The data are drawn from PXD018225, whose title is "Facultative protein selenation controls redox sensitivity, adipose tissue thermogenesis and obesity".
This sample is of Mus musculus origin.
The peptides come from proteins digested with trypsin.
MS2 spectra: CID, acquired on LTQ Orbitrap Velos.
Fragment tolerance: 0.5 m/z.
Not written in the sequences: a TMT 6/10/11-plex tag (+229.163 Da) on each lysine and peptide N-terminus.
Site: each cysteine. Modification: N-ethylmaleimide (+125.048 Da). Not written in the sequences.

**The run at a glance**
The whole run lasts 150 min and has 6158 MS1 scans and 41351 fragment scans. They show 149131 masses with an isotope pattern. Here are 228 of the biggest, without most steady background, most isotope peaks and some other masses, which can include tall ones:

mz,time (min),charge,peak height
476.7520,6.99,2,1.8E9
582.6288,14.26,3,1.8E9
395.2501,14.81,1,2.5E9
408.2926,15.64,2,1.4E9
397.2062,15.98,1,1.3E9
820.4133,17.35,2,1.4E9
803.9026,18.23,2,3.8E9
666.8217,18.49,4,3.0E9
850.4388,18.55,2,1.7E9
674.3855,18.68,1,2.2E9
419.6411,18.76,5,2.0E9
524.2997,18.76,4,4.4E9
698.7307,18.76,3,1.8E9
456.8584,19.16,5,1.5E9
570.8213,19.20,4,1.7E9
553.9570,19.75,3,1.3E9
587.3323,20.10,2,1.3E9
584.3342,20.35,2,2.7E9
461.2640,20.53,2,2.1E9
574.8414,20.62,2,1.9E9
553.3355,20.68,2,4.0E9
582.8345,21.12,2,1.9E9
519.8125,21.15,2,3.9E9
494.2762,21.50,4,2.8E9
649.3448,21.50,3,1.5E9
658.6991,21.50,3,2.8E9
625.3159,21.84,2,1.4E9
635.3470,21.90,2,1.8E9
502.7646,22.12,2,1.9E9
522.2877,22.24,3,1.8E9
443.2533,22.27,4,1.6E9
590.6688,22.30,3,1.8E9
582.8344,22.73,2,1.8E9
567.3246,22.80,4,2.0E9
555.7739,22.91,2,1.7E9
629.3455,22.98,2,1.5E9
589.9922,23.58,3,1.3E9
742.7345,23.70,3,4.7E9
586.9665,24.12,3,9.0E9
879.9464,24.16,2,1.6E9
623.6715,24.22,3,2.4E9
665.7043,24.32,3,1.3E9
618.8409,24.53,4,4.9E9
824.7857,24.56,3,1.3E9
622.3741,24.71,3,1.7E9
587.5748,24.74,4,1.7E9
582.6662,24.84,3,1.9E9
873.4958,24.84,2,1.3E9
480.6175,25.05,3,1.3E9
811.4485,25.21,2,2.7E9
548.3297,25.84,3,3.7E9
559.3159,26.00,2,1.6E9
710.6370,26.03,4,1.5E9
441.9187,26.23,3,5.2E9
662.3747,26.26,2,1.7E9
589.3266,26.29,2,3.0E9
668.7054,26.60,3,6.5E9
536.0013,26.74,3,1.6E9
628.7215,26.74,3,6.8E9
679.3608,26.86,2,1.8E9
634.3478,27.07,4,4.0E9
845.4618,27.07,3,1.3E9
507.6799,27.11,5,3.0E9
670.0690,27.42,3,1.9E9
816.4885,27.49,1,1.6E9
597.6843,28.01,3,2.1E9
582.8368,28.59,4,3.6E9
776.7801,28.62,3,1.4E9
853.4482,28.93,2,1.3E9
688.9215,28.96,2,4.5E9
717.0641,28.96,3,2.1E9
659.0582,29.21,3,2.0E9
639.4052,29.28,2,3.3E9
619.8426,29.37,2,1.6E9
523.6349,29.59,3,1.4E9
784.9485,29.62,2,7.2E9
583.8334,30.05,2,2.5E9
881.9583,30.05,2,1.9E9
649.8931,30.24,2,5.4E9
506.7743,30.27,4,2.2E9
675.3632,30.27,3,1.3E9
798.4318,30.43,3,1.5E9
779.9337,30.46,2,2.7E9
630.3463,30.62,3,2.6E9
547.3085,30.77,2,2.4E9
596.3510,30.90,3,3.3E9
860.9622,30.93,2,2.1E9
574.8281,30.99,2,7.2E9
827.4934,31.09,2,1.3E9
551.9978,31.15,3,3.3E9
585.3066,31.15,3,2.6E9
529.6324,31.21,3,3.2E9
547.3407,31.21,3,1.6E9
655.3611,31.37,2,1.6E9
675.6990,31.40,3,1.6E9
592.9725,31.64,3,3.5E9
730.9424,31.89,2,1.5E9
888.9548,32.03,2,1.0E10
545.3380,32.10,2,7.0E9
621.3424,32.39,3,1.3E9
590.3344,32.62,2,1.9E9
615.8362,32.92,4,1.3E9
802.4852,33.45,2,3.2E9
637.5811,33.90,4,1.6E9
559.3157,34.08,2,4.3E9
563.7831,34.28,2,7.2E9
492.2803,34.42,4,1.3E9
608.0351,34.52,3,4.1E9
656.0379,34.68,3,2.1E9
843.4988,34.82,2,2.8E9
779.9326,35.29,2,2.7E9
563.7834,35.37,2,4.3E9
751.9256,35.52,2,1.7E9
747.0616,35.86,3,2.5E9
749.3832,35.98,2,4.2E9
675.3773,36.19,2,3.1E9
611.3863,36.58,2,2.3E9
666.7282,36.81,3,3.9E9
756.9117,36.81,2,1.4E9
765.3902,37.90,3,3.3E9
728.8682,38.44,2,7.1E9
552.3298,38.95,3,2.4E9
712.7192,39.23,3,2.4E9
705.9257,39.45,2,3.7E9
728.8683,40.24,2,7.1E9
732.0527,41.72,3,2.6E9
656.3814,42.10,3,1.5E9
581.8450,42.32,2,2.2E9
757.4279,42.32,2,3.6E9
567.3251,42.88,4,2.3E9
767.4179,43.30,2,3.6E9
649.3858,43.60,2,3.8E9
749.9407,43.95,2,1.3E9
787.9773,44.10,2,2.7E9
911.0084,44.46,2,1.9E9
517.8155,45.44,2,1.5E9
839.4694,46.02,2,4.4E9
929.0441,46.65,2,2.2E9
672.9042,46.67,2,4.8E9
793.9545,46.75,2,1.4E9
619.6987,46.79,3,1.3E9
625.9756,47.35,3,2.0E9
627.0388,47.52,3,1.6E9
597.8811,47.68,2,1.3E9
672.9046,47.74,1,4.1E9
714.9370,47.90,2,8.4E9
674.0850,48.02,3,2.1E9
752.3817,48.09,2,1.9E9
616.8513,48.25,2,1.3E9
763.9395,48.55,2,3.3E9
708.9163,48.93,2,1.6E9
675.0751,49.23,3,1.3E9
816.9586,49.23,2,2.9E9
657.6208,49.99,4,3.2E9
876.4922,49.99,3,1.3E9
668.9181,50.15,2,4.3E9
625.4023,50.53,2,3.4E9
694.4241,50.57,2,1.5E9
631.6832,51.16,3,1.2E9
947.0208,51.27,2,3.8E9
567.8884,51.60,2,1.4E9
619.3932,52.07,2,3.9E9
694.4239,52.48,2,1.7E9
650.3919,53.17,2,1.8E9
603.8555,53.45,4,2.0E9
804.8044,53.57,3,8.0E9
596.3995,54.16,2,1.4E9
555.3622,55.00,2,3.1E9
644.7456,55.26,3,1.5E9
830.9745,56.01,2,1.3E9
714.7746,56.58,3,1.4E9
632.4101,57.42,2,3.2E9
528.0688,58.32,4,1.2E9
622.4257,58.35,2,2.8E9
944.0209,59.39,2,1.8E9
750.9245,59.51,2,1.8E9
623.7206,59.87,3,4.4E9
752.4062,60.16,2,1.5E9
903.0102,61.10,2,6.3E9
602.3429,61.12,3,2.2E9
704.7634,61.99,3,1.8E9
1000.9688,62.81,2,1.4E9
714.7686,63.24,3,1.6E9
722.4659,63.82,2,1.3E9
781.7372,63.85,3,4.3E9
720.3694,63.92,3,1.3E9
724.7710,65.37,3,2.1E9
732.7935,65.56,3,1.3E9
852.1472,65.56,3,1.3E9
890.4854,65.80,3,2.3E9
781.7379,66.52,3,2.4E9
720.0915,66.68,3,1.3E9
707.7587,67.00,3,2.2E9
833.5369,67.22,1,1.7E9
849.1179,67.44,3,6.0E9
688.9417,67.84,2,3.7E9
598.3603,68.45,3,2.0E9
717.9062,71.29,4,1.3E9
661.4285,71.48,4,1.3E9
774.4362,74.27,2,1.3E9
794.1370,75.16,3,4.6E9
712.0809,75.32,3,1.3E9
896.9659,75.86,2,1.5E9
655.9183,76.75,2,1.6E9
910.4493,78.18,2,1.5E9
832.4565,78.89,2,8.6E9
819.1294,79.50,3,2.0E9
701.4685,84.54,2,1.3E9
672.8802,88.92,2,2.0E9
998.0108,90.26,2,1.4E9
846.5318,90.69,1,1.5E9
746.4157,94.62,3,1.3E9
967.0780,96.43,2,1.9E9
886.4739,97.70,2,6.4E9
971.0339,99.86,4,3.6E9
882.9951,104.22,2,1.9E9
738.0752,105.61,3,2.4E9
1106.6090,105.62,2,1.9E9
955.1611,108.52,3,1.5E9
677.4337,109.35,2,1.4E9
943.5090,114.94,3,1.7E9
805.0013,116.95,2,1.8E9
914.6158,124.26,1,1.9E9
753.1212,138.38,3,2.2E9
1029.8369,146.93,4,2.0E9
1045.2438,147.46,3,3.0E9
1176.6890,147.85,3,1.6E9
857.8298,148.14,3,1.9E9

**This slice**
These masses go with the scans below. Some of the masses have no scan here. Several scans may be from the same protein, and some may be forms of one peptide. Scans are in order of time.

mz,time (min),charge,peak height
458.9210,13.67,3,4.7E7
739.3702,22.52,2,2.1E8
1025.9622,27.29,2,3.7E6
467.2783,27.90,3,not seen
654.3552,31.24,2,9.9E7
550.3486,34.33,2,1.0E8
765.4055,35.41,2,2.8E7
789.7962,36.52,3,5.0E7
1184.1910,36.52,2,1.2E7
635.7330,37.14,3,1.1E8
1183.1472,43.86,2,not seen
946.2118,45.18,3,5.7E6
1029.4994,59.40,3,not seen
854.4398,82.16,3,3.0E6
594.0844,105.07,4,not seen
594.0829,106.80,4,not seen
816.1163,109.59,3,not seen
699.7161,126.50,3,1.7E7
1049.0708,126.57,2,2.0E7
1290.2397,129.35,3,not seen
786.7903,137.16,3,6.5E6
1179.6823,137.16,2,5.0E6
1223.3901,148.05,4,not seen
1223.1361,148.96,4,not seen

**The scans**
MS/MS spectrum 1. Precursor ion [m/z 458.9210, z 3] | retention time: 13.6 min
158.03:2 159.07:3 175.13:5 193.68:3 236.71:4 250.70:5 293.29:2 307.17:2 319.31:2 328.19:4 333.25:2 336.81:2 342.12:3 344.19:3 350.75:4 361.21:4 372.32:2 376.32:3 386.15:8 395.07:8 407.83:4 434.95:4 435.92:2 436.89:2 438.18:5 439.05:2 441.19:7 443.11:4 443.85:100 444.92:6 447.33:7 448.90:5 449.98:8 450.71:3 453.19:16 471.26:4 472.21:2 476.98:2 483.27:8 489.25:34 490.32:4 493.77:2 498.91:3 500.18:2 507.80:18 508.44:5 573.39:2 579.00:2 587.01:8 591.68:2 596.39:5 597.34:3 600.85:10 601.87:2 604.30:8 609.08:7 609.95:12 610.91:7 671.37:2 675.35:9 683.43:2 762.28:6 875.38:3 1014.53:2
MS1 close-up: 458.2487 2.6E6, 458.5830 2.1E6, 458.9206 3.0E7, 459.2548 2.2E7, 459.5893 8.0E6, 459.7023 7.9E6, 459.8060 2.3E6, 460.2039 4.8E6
Top hit: RNLSADQWR
ID confidence: 99%
From: Nck-associated protein 1 (Nckap1, P28660)
Explained peaks: 159.07 is immonium W; 175.13 is y1; 193.68 is b1^2; 250.70 is b2^2; 344.19 is y2-17; 350.75 is b4^2; 361.21 is y2; 386.15 is b5^2 or b1; 438.18 is y7^2; 443.85 is b6^2; 453.19 is p-18^3; 471.26 is y3-18; 483.27 is b2-17; 489.25 is y3; 490.32 is y3 13C; 507.80 is b7^2; 596.39 is b3-17; 600.85 is b8^2; 604.30 is y4; 675.35 is y5; 762.28 is y6; 875.38 is y7; 1014.53 is b7

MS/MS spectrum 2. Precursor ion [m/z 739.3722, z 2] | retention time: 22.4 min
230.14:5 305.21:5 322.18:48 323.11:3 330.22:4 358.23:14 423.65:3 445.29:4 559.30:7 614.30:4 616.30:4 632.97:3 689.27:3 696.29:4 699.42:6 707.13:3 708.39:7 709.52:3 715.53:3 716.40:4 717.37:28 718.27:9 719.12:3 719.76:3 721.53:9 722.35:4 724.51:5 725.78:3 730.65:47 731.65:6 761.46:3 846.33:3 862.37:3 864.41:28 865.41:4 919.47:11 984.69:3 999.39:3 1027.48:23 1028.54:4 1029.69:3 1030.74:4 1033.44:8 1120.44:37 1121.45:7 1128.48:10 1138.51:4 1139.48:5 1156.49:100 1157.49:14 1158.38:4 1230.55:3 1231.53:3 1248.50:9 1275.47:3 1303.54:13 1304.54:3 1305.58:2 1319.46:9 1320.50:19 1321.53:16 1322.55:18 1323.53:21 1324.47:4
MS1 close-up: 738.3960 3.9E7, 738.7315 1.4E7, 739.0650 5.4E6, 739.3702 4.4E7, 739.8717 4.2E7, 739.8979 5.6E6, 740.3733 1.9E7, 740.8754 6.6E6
Top hit: QSNGTFYEFR
ID confidence: 99%
From: Protein NipSnap homolog 3B (Nipsnap3b, Q9CQE1)
Explained peaks: 305.21 is y2-17; 322.18 is y2; 330.22 is a1; 358.23 is b1; 445.29 is b2; 559.30 is b3; 614.30 is y4; 616.30 is b4; 699.42 is b5-18; 717.37 is b5; 718.27 is b5 13C; 730.65 is p-18^2; 761.46 is y5; 846.33 is b6-18; 862.37 is y6; 864.41 is b6; 865.41 is b6 13C; 919.47 is y7; 1027.48 is b7; 1028.54 is b7 13C; 1033.44 is y8; 1120.44 is y9; 1121.45 is y9 13C; 1128.48 is a8; 1138.51 is b8-18; 1139.48 is b8-17; 1156.49 is b8; 1157.49 is b8 13C; 1303.54 is b9; 1304.54 is b9 13C

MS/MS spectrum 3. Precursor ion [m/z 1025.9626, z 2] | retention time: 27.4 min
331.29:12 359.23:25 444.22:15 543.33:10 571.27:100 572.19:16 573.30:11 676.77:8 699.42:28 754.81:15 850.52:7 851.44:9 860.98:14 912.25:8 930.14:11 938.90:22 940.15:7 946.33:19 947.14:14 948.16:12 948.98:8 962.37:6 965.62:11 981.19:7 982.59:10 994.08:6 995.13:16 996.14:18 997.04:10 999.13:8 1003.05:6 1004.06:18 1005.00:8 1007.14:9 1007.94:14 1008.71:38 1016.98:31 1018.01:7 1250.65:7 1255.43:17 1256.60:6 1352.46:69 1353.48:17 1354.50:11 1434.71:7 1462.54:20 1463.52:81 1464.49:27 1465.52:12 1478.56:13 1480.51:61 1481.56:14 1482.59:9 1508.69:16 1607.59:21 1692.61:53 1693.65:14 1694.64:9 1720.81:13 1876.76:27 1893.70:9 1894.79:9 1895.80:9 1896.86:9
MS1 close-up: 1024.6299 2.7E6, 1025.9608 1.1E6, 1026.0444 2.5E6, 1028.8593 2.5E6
Top hit: EPDQPPCCEEPTAR
ID confidence: 99%
From: Interferon-activable protein 204 (Ifi204, P0DOV2) (or a close relative)
Explained peaks: 331.29 is a1; 359.23 is b1; 444.22 is y4; 543.33 is a3; 571.27 is b3; 572.19 is b3 13C; 573.30 is y5; 676.77 is y10^2; 699.42 is b4; 912.25 is y7-18; 1016.98 is p-18^2; 1255.43 is y9; 1256.60 is y9 13C; 1352.46 is y10; 1353.48 is y10 13C; 1462.54 is y11-18; 1463.52 is y11-17; 1464.49 is y11-17 13C; 1478.56 is b9; 1480.51 is y11; 1481.56 is y11 13C; 1607.59 is b10; 1692.61 is y13; 1693.65 is y13 13C; 1876.76 is b13

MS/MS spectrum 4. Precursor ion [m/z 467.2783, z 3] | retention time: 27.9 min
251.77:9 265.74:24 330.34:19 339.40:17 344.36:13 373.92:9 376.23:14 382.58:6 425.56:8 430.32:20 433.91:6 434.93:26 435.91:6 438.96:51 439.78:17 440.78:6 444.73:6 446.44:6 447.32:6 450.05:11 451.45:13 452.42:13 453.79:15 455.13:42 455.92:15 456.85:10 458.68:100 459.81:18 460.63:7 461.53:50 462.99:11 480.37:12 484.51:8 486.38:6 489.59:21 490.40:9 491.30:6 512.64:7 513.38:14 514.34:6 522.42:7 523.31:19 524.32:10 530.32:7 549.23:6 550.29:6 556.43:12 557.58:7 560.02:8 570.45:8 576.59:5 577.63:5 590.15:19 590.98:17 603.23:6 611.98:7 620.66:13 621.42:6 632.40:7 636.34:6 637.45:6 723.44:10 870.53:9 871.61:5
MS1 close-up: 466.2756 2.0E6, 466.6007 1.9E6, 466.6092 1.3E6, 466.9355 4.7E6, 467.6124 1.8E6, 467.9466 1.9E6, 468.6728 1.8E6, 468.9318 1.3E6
Top hit: HYFSLFK
ID confidence: 95%
From: Interferon-activable protein 204 (Ifi204, P0DOV2) (or a close relative)
Explained peaks: 265.74 is b2^2; 339.40 is b3^2 or a1; 373.92 is b4-18^2; 376.23 is y1; 430.32 is b5-18^2; 438.96 is b5^2; 461.53 is p-18^3; 523.31 is y2; 530.32 is b2; 636.34 is y3; 723.44 is y4; 870.53 is y5; 871.61 is y5 13C

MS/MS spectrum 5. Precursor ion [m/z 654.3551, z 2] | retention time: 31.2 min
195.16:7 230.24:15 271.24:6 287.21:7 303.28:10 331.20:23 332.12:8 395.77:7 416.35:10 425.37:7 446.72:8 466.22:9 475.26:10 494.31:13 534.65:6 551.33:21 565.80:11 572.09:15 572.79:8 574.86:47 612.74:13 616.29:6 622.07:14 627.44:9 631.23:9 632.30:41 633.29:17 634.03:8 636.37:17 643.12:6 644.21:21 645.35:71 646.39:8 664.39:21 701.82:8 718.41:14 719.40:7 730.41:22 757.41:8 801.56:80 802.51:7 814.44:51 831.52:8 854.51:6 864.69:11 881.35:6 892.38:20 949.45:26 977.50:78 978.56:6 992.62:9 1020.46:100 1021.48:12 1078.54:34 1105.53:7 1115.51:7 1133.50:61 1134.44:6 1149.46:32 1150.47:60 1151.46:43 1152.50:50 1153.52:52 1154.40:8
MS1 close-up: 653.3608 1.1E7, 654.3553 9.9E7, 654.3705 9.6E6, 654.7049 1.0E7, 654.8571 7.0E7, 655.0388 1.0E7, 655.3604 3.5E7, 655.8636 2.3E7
Top hit: TYGICGAIR
ID confidence: 99%
From: Small ribosomal subunit protein eS21 (Rps21, Q9CQR2)
Explained peaks: 271.24 is y2-17; 303.28 is a1; 331.20 is b1; 416.35 is y4; 466.22 is a2; 494.31 is b2; 551.33 is b3; 636.37 is a4; 644.21 is y5; 645.35 is p-18^2; 664.39 is b4; 757.41 is y6; 814.44 is y7; 892.38 is b5; 949.45 is b6; 977.50 is y8; 978.56 is y8 13C; 1020.46 is b7; 1021.48 is b7 13C; 1105.53 is a8; 1115.51 is b8-18; 1133.50 is b8; 1134.44 is b8 13C

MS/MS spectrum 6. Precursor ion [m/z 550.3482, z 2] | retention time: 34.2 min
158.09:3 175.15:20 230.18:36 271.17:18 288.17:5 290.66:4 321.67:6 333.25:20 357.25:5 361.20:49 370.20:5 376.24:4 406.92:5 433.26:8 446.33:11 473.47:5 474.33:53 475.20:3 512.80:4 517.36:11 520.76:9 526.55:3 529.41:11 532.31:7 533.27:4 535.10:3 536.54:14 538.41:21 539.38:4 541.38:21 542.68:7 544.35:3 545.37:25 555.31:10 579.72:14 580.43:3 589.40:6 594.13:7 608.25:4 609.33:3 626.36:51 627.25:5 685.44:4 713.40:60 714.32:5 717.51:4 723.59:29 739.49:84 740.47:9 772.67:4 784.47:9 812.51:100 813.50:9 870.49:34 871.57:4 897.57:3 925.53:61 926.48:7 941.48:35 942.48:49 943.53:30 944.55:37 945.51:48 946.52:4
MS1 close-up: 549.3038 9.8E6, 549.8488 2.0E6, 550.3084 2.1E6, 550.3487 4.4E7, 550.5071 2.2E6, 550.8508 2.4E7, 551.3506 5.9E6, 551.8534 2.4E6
Top hit: MIAPAVLR
ID confidence: 99%
From: Cytochrome c oxidase assembly protein COX16 homolog, mitochondrial (Cox16, Q9CR63)
Explained peaks: 158.09 is y1-17; 175.15 is y1; 271.17 is y2-17; 288.17 is y2; 333.25 is a1; 361.20 is b1; 446.33 is a2; 474.33 is b2; 475.20 is b2 13C; 517.36 is a3; 538.41 is y5-17; 539.38 is y5-17 13C; 541.38 is p-18^2; 545.37 is b3; 555.31 is y5; 626.36 is y6; 627.25 is y6 13C; 685.44 is a5; 713.40 is b5; 714.32 is b5 13C; 739.49 is y7; 740.47 is y7 13C; 784.47 is a6; 812.51 is b6; 813.50 is b6 13C; 897.57 is a7; 925.53 is b7; 926.48 is b7 13C

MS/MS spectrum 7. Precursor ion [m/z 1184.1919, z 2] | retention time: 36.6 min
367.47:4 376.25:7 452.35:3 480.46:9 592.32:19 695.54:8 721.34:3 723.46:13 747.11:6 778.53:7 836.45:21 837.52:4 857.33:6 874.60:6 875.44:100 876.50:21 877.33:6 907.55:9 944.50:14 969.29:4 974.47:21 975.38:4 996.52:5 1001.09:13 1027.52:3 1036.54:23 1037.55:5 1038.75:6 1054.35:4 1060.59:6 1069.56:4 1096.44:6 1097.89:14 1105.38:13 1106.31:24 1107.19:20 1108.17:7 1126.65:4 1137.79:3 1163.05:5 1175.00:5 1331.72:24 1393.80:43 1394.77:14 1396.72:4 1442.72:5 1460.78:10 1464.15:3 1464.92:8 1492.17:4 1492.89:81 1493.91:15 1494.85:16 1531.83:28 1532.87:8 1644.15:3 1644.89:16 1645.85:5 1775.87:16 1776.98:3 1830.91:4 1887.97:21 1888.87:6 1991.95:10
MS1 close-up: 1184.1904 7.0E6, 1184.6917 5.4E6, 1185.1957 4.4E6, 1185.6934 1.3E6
Top hit: HLGWLAEKVPGESEK
ID confidence: 99%
From: Beta-1-syntrophin (Sntb1, Q99L88)
Explained peaks: 376.25 is y1; 452.35 is a2; 480.46 is b2; 592.32 is y3; 721.34 is y4; 723.46 is b4; 778.53 is y5; 836.45 is b5; 837.52 is b5 13C; 857.33 is y6-18; 875.44 is y6; 876.50 is y6 13C; 907.55 is b6; 944.50 is y13^2; 974.47 is y7; 975.38 is y7 13C; 996.52 is b14^2; 1001.09 is y14^2; 1036.54 is b7; 1037.55 is b7 13C; 1331.72 is y8; 1393.80 is b8; 1394.77 is b8 13C; 1442.72 is y9-18; 1460.78 is y9; 1464.92 is a9; 1492.89 is b9; 1493.91 is b9 13C; 1531.83 is y10; 1532.87 is y10 13C; 1644.89 is y11; 1645.85 is y11 13C; 1775.87 is b12; 1776.98 is b12 13C; 1830.91 is y12; 1887.97 is y13; 1888.87 is y13 13C; 1991.95 is b14

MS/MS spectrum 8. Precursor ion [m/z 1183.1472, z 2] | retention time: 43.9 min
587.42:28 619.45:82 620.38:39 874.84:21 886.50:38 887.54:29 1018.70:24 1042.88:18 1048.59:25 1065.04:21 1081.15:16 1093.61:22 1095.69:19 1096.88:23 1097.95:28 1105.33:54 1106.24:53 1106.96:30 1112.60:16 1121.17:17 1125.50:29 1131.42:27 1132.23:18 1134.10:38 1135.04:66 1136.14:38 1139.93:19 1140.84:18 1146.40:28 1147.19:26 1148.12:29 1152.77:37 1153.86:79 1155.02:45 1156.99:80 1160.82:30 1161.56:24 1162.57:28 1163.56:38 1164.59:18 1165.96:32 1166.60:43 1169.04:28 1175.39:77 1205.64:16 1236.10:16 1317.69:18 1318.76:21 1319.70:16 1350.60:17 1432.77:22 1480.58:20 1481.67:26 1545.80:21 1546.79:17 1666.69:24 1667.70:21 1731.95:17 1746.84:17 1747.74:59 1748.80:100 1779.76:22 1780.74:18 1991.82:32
Top hit: KLGEMWNNLSDNEK
ID confidence: 90%
From: High mobility group protein B3 (Hmgb3, O54879)
Explained peaks: 587.42 is b1; 619.45 is y3; 620.38 is y3 13C; 886.50 is b4; 1048.59 is y7; 1162.57 is y8; 1317.69 is b7; 1746.84 is b11

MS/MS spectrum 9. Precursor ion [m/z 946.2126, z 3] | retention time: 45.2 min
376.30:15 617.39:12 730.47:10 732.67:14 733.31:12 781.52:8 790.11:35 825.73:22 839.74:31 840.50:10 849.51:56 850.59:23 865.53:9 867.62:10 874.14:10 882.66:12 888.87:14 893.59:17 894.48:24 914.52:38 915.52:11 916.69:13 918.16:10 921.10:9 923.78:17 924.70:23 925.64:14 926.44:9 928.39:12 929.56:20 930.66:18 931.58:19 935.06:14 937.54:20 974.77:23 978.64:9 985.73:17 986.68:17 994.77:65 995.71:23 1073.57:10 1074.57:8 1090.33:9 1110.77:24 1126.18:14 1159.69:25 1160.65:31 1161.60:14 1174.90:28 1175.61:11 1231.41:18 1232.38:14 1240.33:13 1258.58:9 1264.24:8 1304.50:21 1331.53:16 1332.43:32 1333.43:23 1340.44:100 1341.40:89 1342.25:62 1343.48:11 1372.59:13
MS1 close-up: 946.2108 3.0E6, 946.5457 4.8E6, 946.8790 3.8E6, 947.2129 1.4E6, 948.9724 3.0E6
Top hit: KFDEKENVSNCIQLK
ID confidence: 98%
From: Malignant T-cell-amplified sequence 1 (Mcts1, Q9DB27)
Explained peaks: 376.30 is y1; 617.39 is y3; 730.47 is y4; 790.11 is b7^2; 839.74 is b8^2; 849.51 is b3; 850.59 is b3 13C; 874.14 is b9-18^2; 978.64 is b4; 994.77 is y12^2; 1110.77 is b12^2; 1159.69 is y7; 1174.90 is b13^2; 1231.41 is b14^2; 1258.58 is y8; 1372.59 is y9

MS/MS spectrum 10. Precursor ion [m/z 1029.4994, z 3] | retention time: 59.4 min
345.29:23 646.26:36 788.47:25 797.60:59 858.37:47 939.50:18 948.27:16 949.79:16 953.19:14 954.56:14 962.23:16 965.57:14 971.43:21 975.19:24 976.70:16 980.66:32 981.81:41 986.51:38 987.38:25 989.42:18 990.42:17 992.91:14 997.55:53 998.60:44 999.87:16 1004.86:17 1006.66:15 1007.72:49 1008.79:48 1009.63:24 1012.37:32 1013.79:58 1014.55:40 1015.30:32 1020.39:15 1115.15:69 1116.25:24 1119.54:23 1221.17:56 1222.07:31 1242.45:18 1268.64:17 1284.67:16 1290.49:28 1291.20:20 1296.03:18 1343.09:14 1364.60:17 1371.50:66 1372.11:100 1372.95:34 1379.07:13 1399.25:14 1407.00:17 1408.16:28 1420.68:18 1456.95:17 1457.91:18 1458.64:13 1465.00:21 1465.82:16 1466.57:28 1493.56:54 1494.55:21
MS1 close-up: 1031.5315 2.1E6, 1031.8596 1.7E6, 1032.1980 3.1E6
Top hit: N[+0.9840]GNYCVLQMDQSYKPDENEVR
ID confidence: 85%
Competing matches: NGN[+0.9840]YCVLQMDQSYKPDENEVR (prob. 10%)
These differ only in where the modification sits.
From: Bifunctional purine biosynthesis protein ATIC (Atic, Q9CWJ9)
Explained peaks for the first candidate: 345.29 is b1; 646.26 is y5; 788.47 is y11-18^2; 797.60 is y11^2; 858.37 is y7; 989.42 is b6-17; 1115.15 is b14^2; 1119.54 is b7; 1221.17 is b16^2; 1343.09 is y19^2 or b18^2; 1372.11 is y20^2; 1407.00 is b19^2; 1456.95 is b20^2; 1493.56 is b10; 1494.55 is b10 13C

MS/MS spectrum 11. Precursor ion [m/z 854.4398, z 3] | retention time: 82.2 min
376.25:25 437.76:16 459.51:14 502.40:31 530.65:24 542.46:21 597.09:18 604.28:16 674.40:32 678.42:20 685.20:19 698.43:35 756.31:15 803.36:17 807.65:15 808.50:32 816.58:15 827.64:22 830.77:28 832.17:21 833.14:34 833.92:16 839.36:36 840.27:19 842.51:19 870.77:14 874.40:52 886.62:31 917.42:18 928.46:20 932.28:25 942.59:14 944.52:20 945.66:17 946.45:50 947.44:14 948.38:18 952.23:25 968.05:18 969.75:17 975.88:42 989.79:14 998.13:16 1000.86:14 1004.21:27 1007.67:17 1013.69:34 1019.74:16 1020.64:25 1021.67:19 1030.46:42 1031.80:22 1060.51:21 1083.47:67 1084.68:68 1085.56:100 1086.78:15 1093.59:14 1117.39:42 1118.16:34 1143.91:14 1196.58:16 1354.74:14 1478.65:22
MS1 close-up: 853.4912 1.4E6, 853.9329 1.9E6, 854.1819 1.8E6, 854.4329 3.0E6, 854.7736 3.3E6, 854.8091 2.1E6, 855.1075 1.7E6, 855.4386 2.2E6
Top hit: DSATAQAWFSAIHSNAGDLLTR
ID confidence: 99%
From: Beta-1-syntrophin (Sntb1, Q99L88)
Explained peaks: 502.40 is y4; 542.46 is y10^2; 604.28 is b4; 674.40 is y6; 803.36 is b6; 808.50 is b13^2; 874.40 is b7; 928.46 is y9-18; 946.45 is y9; 947.44 is y9 13C; 1030.46 is b18^2 or y19^2; 1060.51 is b8; 1083.47 is y10; 1196.58 is y11; 1354.74 is y13; 1478.65 is b12

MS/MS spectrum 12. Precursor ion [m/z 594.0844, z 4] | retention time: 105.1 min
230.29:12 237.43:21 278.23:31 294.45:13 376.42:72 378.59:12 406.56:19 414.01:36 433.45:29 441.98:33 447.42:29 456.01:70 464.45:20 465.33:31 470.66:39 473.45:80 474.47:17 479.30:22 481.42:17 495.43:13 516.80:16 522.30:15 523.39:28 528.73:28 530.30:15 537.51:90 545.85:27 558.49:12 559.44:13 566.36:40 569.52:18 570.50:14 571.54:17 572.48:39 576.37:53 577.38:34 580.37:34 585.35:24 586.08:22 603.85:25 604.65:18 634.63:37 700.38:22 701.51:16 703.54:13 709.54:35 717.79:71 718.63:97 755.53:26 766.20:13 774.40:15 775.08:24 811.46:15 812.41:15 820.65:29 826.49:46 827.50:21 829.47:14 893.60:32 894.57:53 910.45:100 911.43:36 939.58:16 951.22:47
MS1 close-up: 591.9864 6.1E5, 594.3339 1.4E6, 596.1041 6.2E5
Top hit: LILADALCYAHTFNPK
ID confidence: 99%
From: Cytosol aminopeptidase (Lap3, Q9CPY7)
Explained peaks: 237.43 is y2^2; 294.45 is y3^2; 376.42 is y1; 473.45 is y2; 474.47 is y2 13C; 516.80 is y10^3; 569.52 is b3; 603.85 is y8^2; 717.79 is y9^2; 755.53 is b5; 774.40 is y10^2; 820.65 is b12^2; 826.49 is b6; 827.50 is b6 13C; 939.58 is b7; 951.22 is b14^2

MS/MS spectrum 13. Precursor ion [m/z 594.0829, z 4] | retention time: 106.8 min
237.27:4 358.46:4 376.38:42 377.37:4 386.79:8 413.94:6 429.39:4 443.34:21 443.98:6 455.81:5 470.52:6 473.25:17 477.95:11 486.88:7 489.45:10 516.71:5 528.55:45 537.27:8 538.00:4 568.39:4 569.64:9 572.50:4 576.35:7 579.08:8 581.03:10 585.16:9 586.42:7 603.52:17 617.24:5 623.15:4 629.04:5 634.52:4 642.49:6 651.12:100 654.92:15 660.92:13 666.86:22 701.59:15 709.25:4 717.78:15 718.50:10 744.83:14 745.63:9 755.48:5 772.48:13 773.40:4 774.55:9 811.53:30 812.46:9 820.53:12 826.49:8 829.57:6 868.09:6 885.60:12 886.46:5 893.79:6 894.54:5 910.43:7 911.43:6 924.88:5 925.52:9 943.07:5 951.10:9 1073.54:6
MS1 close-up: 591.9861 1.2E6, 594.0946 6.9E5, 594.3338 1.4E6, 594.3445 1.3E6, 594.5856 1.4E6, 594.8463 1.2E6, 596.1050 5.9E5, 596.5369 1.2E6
Same precursor as scan 12, but 2 min later. The peaks in common include that scan's b3, b5, b6, b12^2, y1, y2^2, y9^2 and y10^2.
Top hit: LILADALCYAHTFNPK
ID confidence: 99%
From: Cytosol aminopeptidase (Lap3, Q9CPY7)
Explained peaks: 237.27 is y2^2; 376.38 is y1; 377.37 is y1 13C; 473.25 is y2 or y9-18^3; 486.88 is y6^2; 569.64 is b3; 701.59 is b10^2; 717.78 is y9^2; 755.48 is b5; 774.55 is y10^2; 811.53 is b12-18^2; 820.53 is b12^2; 826.49 is b6

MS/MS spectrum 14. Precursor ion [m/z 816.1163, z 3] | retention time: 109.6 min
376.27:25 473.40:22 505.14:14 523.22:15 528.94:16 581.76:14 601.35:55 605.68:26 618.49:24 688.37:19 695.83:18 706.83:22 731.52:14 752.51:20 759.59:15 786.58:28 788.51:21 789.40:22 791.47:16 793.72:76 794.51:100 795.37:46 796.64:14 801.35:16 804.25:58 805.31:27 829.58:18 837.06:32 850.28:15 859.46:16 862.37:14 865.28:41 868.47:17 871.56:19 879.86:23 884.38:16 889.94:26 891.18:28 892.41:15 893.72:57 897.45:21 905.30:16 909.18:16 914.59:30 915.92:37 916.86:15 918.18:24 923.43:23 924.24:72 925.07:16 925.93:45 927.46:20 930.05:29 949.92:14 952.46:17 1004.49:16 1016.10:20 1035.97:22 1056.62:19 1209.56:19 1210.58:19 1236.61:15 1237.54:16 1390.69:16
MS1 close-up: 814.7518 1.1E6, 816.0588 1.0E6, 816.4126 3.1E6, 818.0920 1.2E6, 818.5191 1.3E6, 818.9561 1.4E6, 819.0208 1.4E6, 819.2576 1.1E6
Top hit: FVLSGANIMCPGLTSPGAK
ID confidence: 90%
From: Malignant T-cell-amplified sequence 1 (Mcts1, Q9DB27) (or a close relative)
Explained peaks: 376.27 is y1; 528.94 is y9^2; 581.76 is b9^2; 601.35 is y4; 688.37 is y5; 695.83 is b10^2; 789.40 is y6; 829.58 is b13^2; 879.86 is b14^2; 914.59 is b15-18^2; 923.43 is b15^2; 1035.97 is b18^2 or y18^2; 1056.62 is y9; 1390.69 is b10

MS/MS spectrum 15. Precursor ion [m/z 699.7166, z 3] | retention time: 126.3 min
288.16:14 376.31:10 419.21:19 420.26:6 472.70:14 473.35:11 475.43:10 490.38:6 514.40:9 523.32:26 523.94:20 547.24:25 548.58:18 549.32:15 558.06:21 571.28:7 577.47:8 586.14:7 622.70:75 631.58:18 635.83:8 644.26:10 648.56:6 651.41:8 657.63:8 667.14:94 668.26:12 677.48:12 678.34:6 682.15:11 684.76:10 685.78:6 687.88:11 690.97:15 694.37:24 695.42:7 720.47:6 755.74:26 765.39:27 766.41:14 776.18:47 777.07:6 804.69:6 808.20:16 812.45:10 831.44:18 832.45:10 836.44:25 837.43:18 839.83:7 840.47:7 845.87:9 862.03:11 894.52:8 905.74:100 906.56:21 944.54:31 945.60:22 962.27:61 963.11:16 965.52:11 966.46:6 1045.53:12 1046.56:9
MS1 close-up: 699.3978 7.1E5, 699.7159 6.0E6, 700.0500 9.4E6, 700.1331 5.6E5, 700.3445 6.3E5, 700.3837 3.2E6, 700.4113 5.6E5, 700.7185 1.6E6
Top hit: ILDPYITSEAAFQMLR
ID confidence: 99%
From: Type 2 lactosamine alpha-2,3-sialyltransferase (St3gal6, Q8VIB3)
Explained peaks: 288.16 is y2; 419.21 is y3; 420.26 is y3 13C; 547.24 is y4; 571.28 is b3; 577.47 is y10^2; 631.58 is b9^2; 667.14 is b10^2; 694.37 is y5; 695.42 is y5 13C; 765.39 is y6; 766.41 is y6 13C; 776.18 is b12^2; 831.44 is b5; 832.45 is b5 13C; 836.44 is y7; 837.43 is y7 13C; 839.83 is b13^2; 905.74 is b14^2; 944.54 is b6; 945.60 is b6 13C; 962.27 is b15^2; 965.52 is y8; 966.46 is y8 13C; 1045.53 is b7; 1046.56 is b7 13C

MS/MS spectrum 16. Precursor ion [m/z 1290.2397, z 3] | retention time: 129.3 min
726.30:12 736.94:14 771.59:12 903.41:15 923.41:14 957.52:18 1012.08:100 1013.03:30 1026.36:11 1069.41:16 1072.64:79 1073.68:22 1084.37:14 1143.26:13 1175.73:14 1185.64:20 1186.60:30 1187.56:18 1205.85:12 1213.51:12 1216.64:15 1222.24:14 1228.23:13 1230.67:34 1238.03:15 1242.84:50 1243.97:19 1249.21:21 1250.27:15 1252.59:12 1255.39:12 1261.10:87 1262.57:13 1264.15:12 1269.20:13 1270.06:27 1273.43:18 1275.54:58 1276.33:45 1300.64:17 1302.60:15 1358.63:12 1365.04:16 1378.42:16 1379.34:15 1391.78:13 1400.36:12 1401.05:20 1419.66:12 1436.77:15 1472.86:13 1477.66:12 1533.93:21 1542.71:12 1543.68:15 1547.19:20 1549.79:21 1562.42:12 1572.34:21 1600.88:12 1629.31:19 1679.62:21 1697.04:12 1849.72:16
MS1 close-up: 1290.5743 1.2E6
Top hit: not identified

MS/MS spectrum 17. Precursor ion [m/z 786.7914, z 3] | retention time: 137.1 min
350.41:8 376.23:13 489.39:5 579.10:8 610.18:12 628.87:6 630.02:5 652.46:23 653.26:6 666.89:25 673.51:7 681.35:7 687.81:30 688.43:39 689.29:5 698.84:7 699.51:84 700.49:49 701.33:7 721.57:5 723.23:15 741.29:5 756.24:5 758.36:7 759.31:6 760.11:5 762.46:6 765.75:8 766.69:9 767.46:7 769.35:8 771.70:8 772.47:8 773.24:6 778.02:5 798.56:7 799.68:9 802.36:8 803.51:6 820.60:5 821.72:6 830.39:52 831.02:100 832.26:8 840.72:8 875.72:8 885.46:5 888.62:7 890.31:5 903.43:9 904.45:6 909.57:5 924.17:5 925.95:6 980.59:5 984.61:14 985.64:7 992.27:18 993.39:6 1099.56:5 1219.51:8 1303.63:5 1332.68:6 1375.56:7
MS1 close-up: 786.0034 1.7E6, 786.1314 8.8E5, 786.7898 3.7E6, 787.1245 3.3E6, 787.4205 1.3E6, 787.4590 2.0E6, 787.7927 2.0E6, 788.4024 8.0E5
Top hit: QDTVETPVGFAWVPLLK
ID confidence: 99%
From: Dedicator of cytokinesis protein 11 (Dock11, A2AF47)
Explained peaks: 350.41 is y4^2; 376.23 is y1; 489.39 is y2; 652.46 is b10^2; 687.81 is b11^2; 699.51 is y4; 700.49 is y4 13C; 798.56 is y5; 802.36 is b5; 830.39 is b13^2; 885.46 is b6-18; 903.43 is b6; 904.45 is b6 13C; 984.61 is y6; 985.64 is y6 13C; 992.27 is b16^2 or y16-18^2; 1099.56 is b8; 1303.63 is b10

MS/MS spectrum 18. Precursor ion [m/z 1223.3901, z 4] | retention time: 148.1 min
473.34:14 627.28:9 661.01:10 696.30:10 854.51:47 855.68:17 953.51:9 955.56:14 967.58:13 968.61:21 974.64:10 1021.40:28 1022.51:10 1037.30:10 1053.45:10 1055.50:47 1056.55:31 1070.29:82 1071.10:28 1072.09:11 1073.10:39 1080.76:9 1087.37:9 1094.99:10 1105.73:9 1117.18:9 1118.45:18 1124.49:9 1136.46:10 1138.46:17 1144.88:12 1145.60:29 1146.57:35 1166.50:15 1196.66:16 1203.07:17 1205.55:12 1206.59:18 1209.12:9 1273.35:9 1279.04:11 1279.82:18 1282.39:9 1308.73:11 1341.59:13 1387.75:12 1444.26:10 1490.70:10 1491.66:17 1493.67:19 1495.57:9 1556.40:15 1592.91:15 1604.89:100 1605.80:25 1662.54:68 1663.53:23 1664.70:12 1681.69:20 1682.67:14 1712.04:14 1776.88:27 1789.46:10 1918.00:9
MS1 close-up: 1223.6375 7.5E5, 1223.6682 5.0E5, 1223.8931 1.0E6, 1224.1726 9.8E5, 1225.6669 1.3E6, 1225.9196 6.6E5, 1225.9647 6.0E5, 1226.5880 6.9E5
Top hit: QVQDLELPSVEVDPCGDAQAAAEGAVLGLYEYDDLKQK with an M+1 precursor
ID confidence: 60%
Competing matches: anything else (prob. 40%)
From: Cytosol aminopeptidase (Lap3, Q9CPY7), if the peptide is right
Explained peaks: 974.64 is y4; 1055.50 is b7; 1056.55 is b7 13C; 1070.29 is y25^3; 1279.04 is y31^3; 1556.40 is y24^2; 1604.89 is y25^2; 1662.54 is y26^2; 1681.69 is b13; 1682.67 is b13 13C; 1712.04 is y27^2; 1776.88 is y28^2; 1918.00 is y31^2

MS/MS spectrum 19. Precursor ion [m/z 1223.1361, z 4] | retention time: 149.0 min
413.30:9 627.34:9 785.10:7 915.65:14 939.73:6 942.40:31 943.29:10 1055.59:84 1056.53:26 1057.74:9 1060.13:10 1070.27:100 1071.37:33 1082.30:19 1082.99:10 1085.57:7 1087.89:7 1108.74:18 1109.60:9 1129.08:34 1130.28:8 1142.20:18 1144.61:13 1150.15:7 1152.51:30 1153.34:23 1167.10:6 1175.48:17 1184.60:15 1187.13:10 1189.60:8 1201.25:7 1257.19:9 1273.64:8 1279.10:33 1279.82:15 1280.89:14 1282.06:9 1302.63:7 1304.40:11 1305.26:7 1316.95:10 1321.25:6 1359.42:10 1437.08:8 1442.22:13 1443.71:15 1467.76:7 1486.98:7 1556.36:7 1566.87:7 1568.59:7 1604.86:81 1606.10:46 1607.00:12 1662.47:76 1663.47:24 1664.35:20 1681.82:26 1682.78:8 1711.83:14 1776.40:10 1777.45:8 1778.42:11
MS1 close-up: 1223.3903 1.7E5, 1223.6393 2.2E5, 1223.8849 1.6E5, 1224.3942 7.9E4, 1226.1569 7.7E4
Top hit: QVQDLELPSVEVDPCGDAQAAAEGAVLGLYEYDDLKQK
ID confidence: 90%
From: Cytosol aminopeptidase (Lap3, Q9CPY7)
Explained peaks: 915.65 is y11^2; 942.40 is b6; 943.29 is b6 13C; 1055.59 is b7; 1056.53 is b7 13C; 1070.27 is y25^3; 1085.57 is y15^2; 1108.74 is y26^3; 1150.15 is y16^2; 1152.51 is b8; 1153.34 is b8 13C; 1184.60 is y28^3; 1189.60 is b19^2; 1279.10 is y31^3; 1316.95 is y32^3; 1442.22 is y23^2; 1467.76 is b11; 1556.36 is y24^2; 1566.87 is b12; 1604.86 is y25^2; 1662.47 is y26^2; 1681.82 is b13; 1682.78 is b13 13C; 1711.83 is y27^2; 1776.40 is y28^2

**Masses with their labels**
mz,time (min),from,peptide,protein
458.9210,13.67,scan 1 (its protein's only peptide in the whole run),RNLSADQWR,Nckap1 (rests on one peptide)
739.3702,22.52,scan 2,QSNGTFYEFR,Nipsnap3b
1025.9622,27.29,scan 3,EPDQPPCCEEPTAR,Ifi204 (or a close relative)
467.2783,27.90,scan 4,HYFSLFK,Ifi204 (or a close relative)
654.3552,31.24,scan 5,TYGICGAIR,Rps21
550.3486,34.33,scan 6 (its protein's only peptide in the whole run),MIAPAVLR,Cox16 (rests on one peptide)
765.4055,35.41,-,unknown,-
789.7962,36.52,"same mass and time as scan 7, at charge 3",HLGWLAEKVPGESEK,Sntb1
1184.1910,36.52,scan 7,HLGWLAEKVPGESEK,Sntb1
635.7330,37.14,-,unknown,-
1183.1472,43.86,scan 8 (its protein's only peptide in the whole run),KLGEMWNNLSDNEK,Hmgb3 (rests on one peptide)
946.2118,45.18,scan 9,KFDEKENVSNCIQLK,Mcts1
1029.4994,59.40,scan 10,N[+0.9840]GNYCVLQMDQSYKPDENEVR (site uncertain),Atic
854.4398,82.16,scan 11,DSATAQAWFSAIHSNAGDLLTR,Sntb1
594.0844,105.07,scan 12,LILADALCYAHTFNPK,Lap3
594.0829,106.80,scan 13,LILADALCYAHTFNPK,Lap3
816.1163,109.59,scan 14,FVLSGANIMCPGLTSPGAK,Mcts1 (or a close relative)
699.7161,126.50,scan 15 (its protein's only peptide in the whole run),ILDPYITSEAAFQMLR,St3gal6 (rests on one peptide)
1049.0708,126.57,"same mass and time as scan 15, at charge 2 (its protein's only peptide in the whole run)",ILDPYITSEAAFQMLR,St3gal6 (rests on one peptide)
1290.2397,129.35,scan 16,unknown,-
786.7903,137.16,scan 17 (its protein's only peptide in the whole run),QDTVETPVGFAWVPLLK,Dock11 (rests on one peptide)
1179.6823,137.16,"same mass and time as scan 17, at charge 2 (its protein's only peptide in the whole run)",QDTVETPVGFAWVPLLK,Dock11 (rests on one peptide)
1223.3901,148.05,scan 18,QVQDLELPSVEVDPCGDAQAAAEGAVLGLYEYDDLKQK with an M+1 precursor (uncertain),"Lap3, if the peptide is right"
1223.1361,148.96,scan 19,QVQDLELPSVEVDPCGDAQAAAEGAVLGLYEYDDLKQK,Lap3

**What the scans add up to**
- Scans 3 and 4: 2 peptides of Interferon-activable protein 204 (Ifi204, P0DOV2). These scans cover residues 20-26 and 174-187 of its 619 residues. Each could also come from a close relative.
- Scans 7 and 11: 2 peptides of Beta-1-syntrophin (Sntb1, Q99L88). These scans cover residues 281-302 and 324-338 of its 537 residues.
- Scans 9 and 14: 2 peptides of Malignant T-cell-amplified sequence 1 (Mcts1, Q9DB27). These scans cover residues 4-18 and 104-122 of its 181 residues. 1 of the peptides could also come from a close relative.
- Scans 12, 13 and 19: 2 peptides of Cytosol aminopeptidase (Lap3, Q9CPY7). These scans cover residues 131-168 and 369-384 of its 519 residues. Scan 18 may belong here too.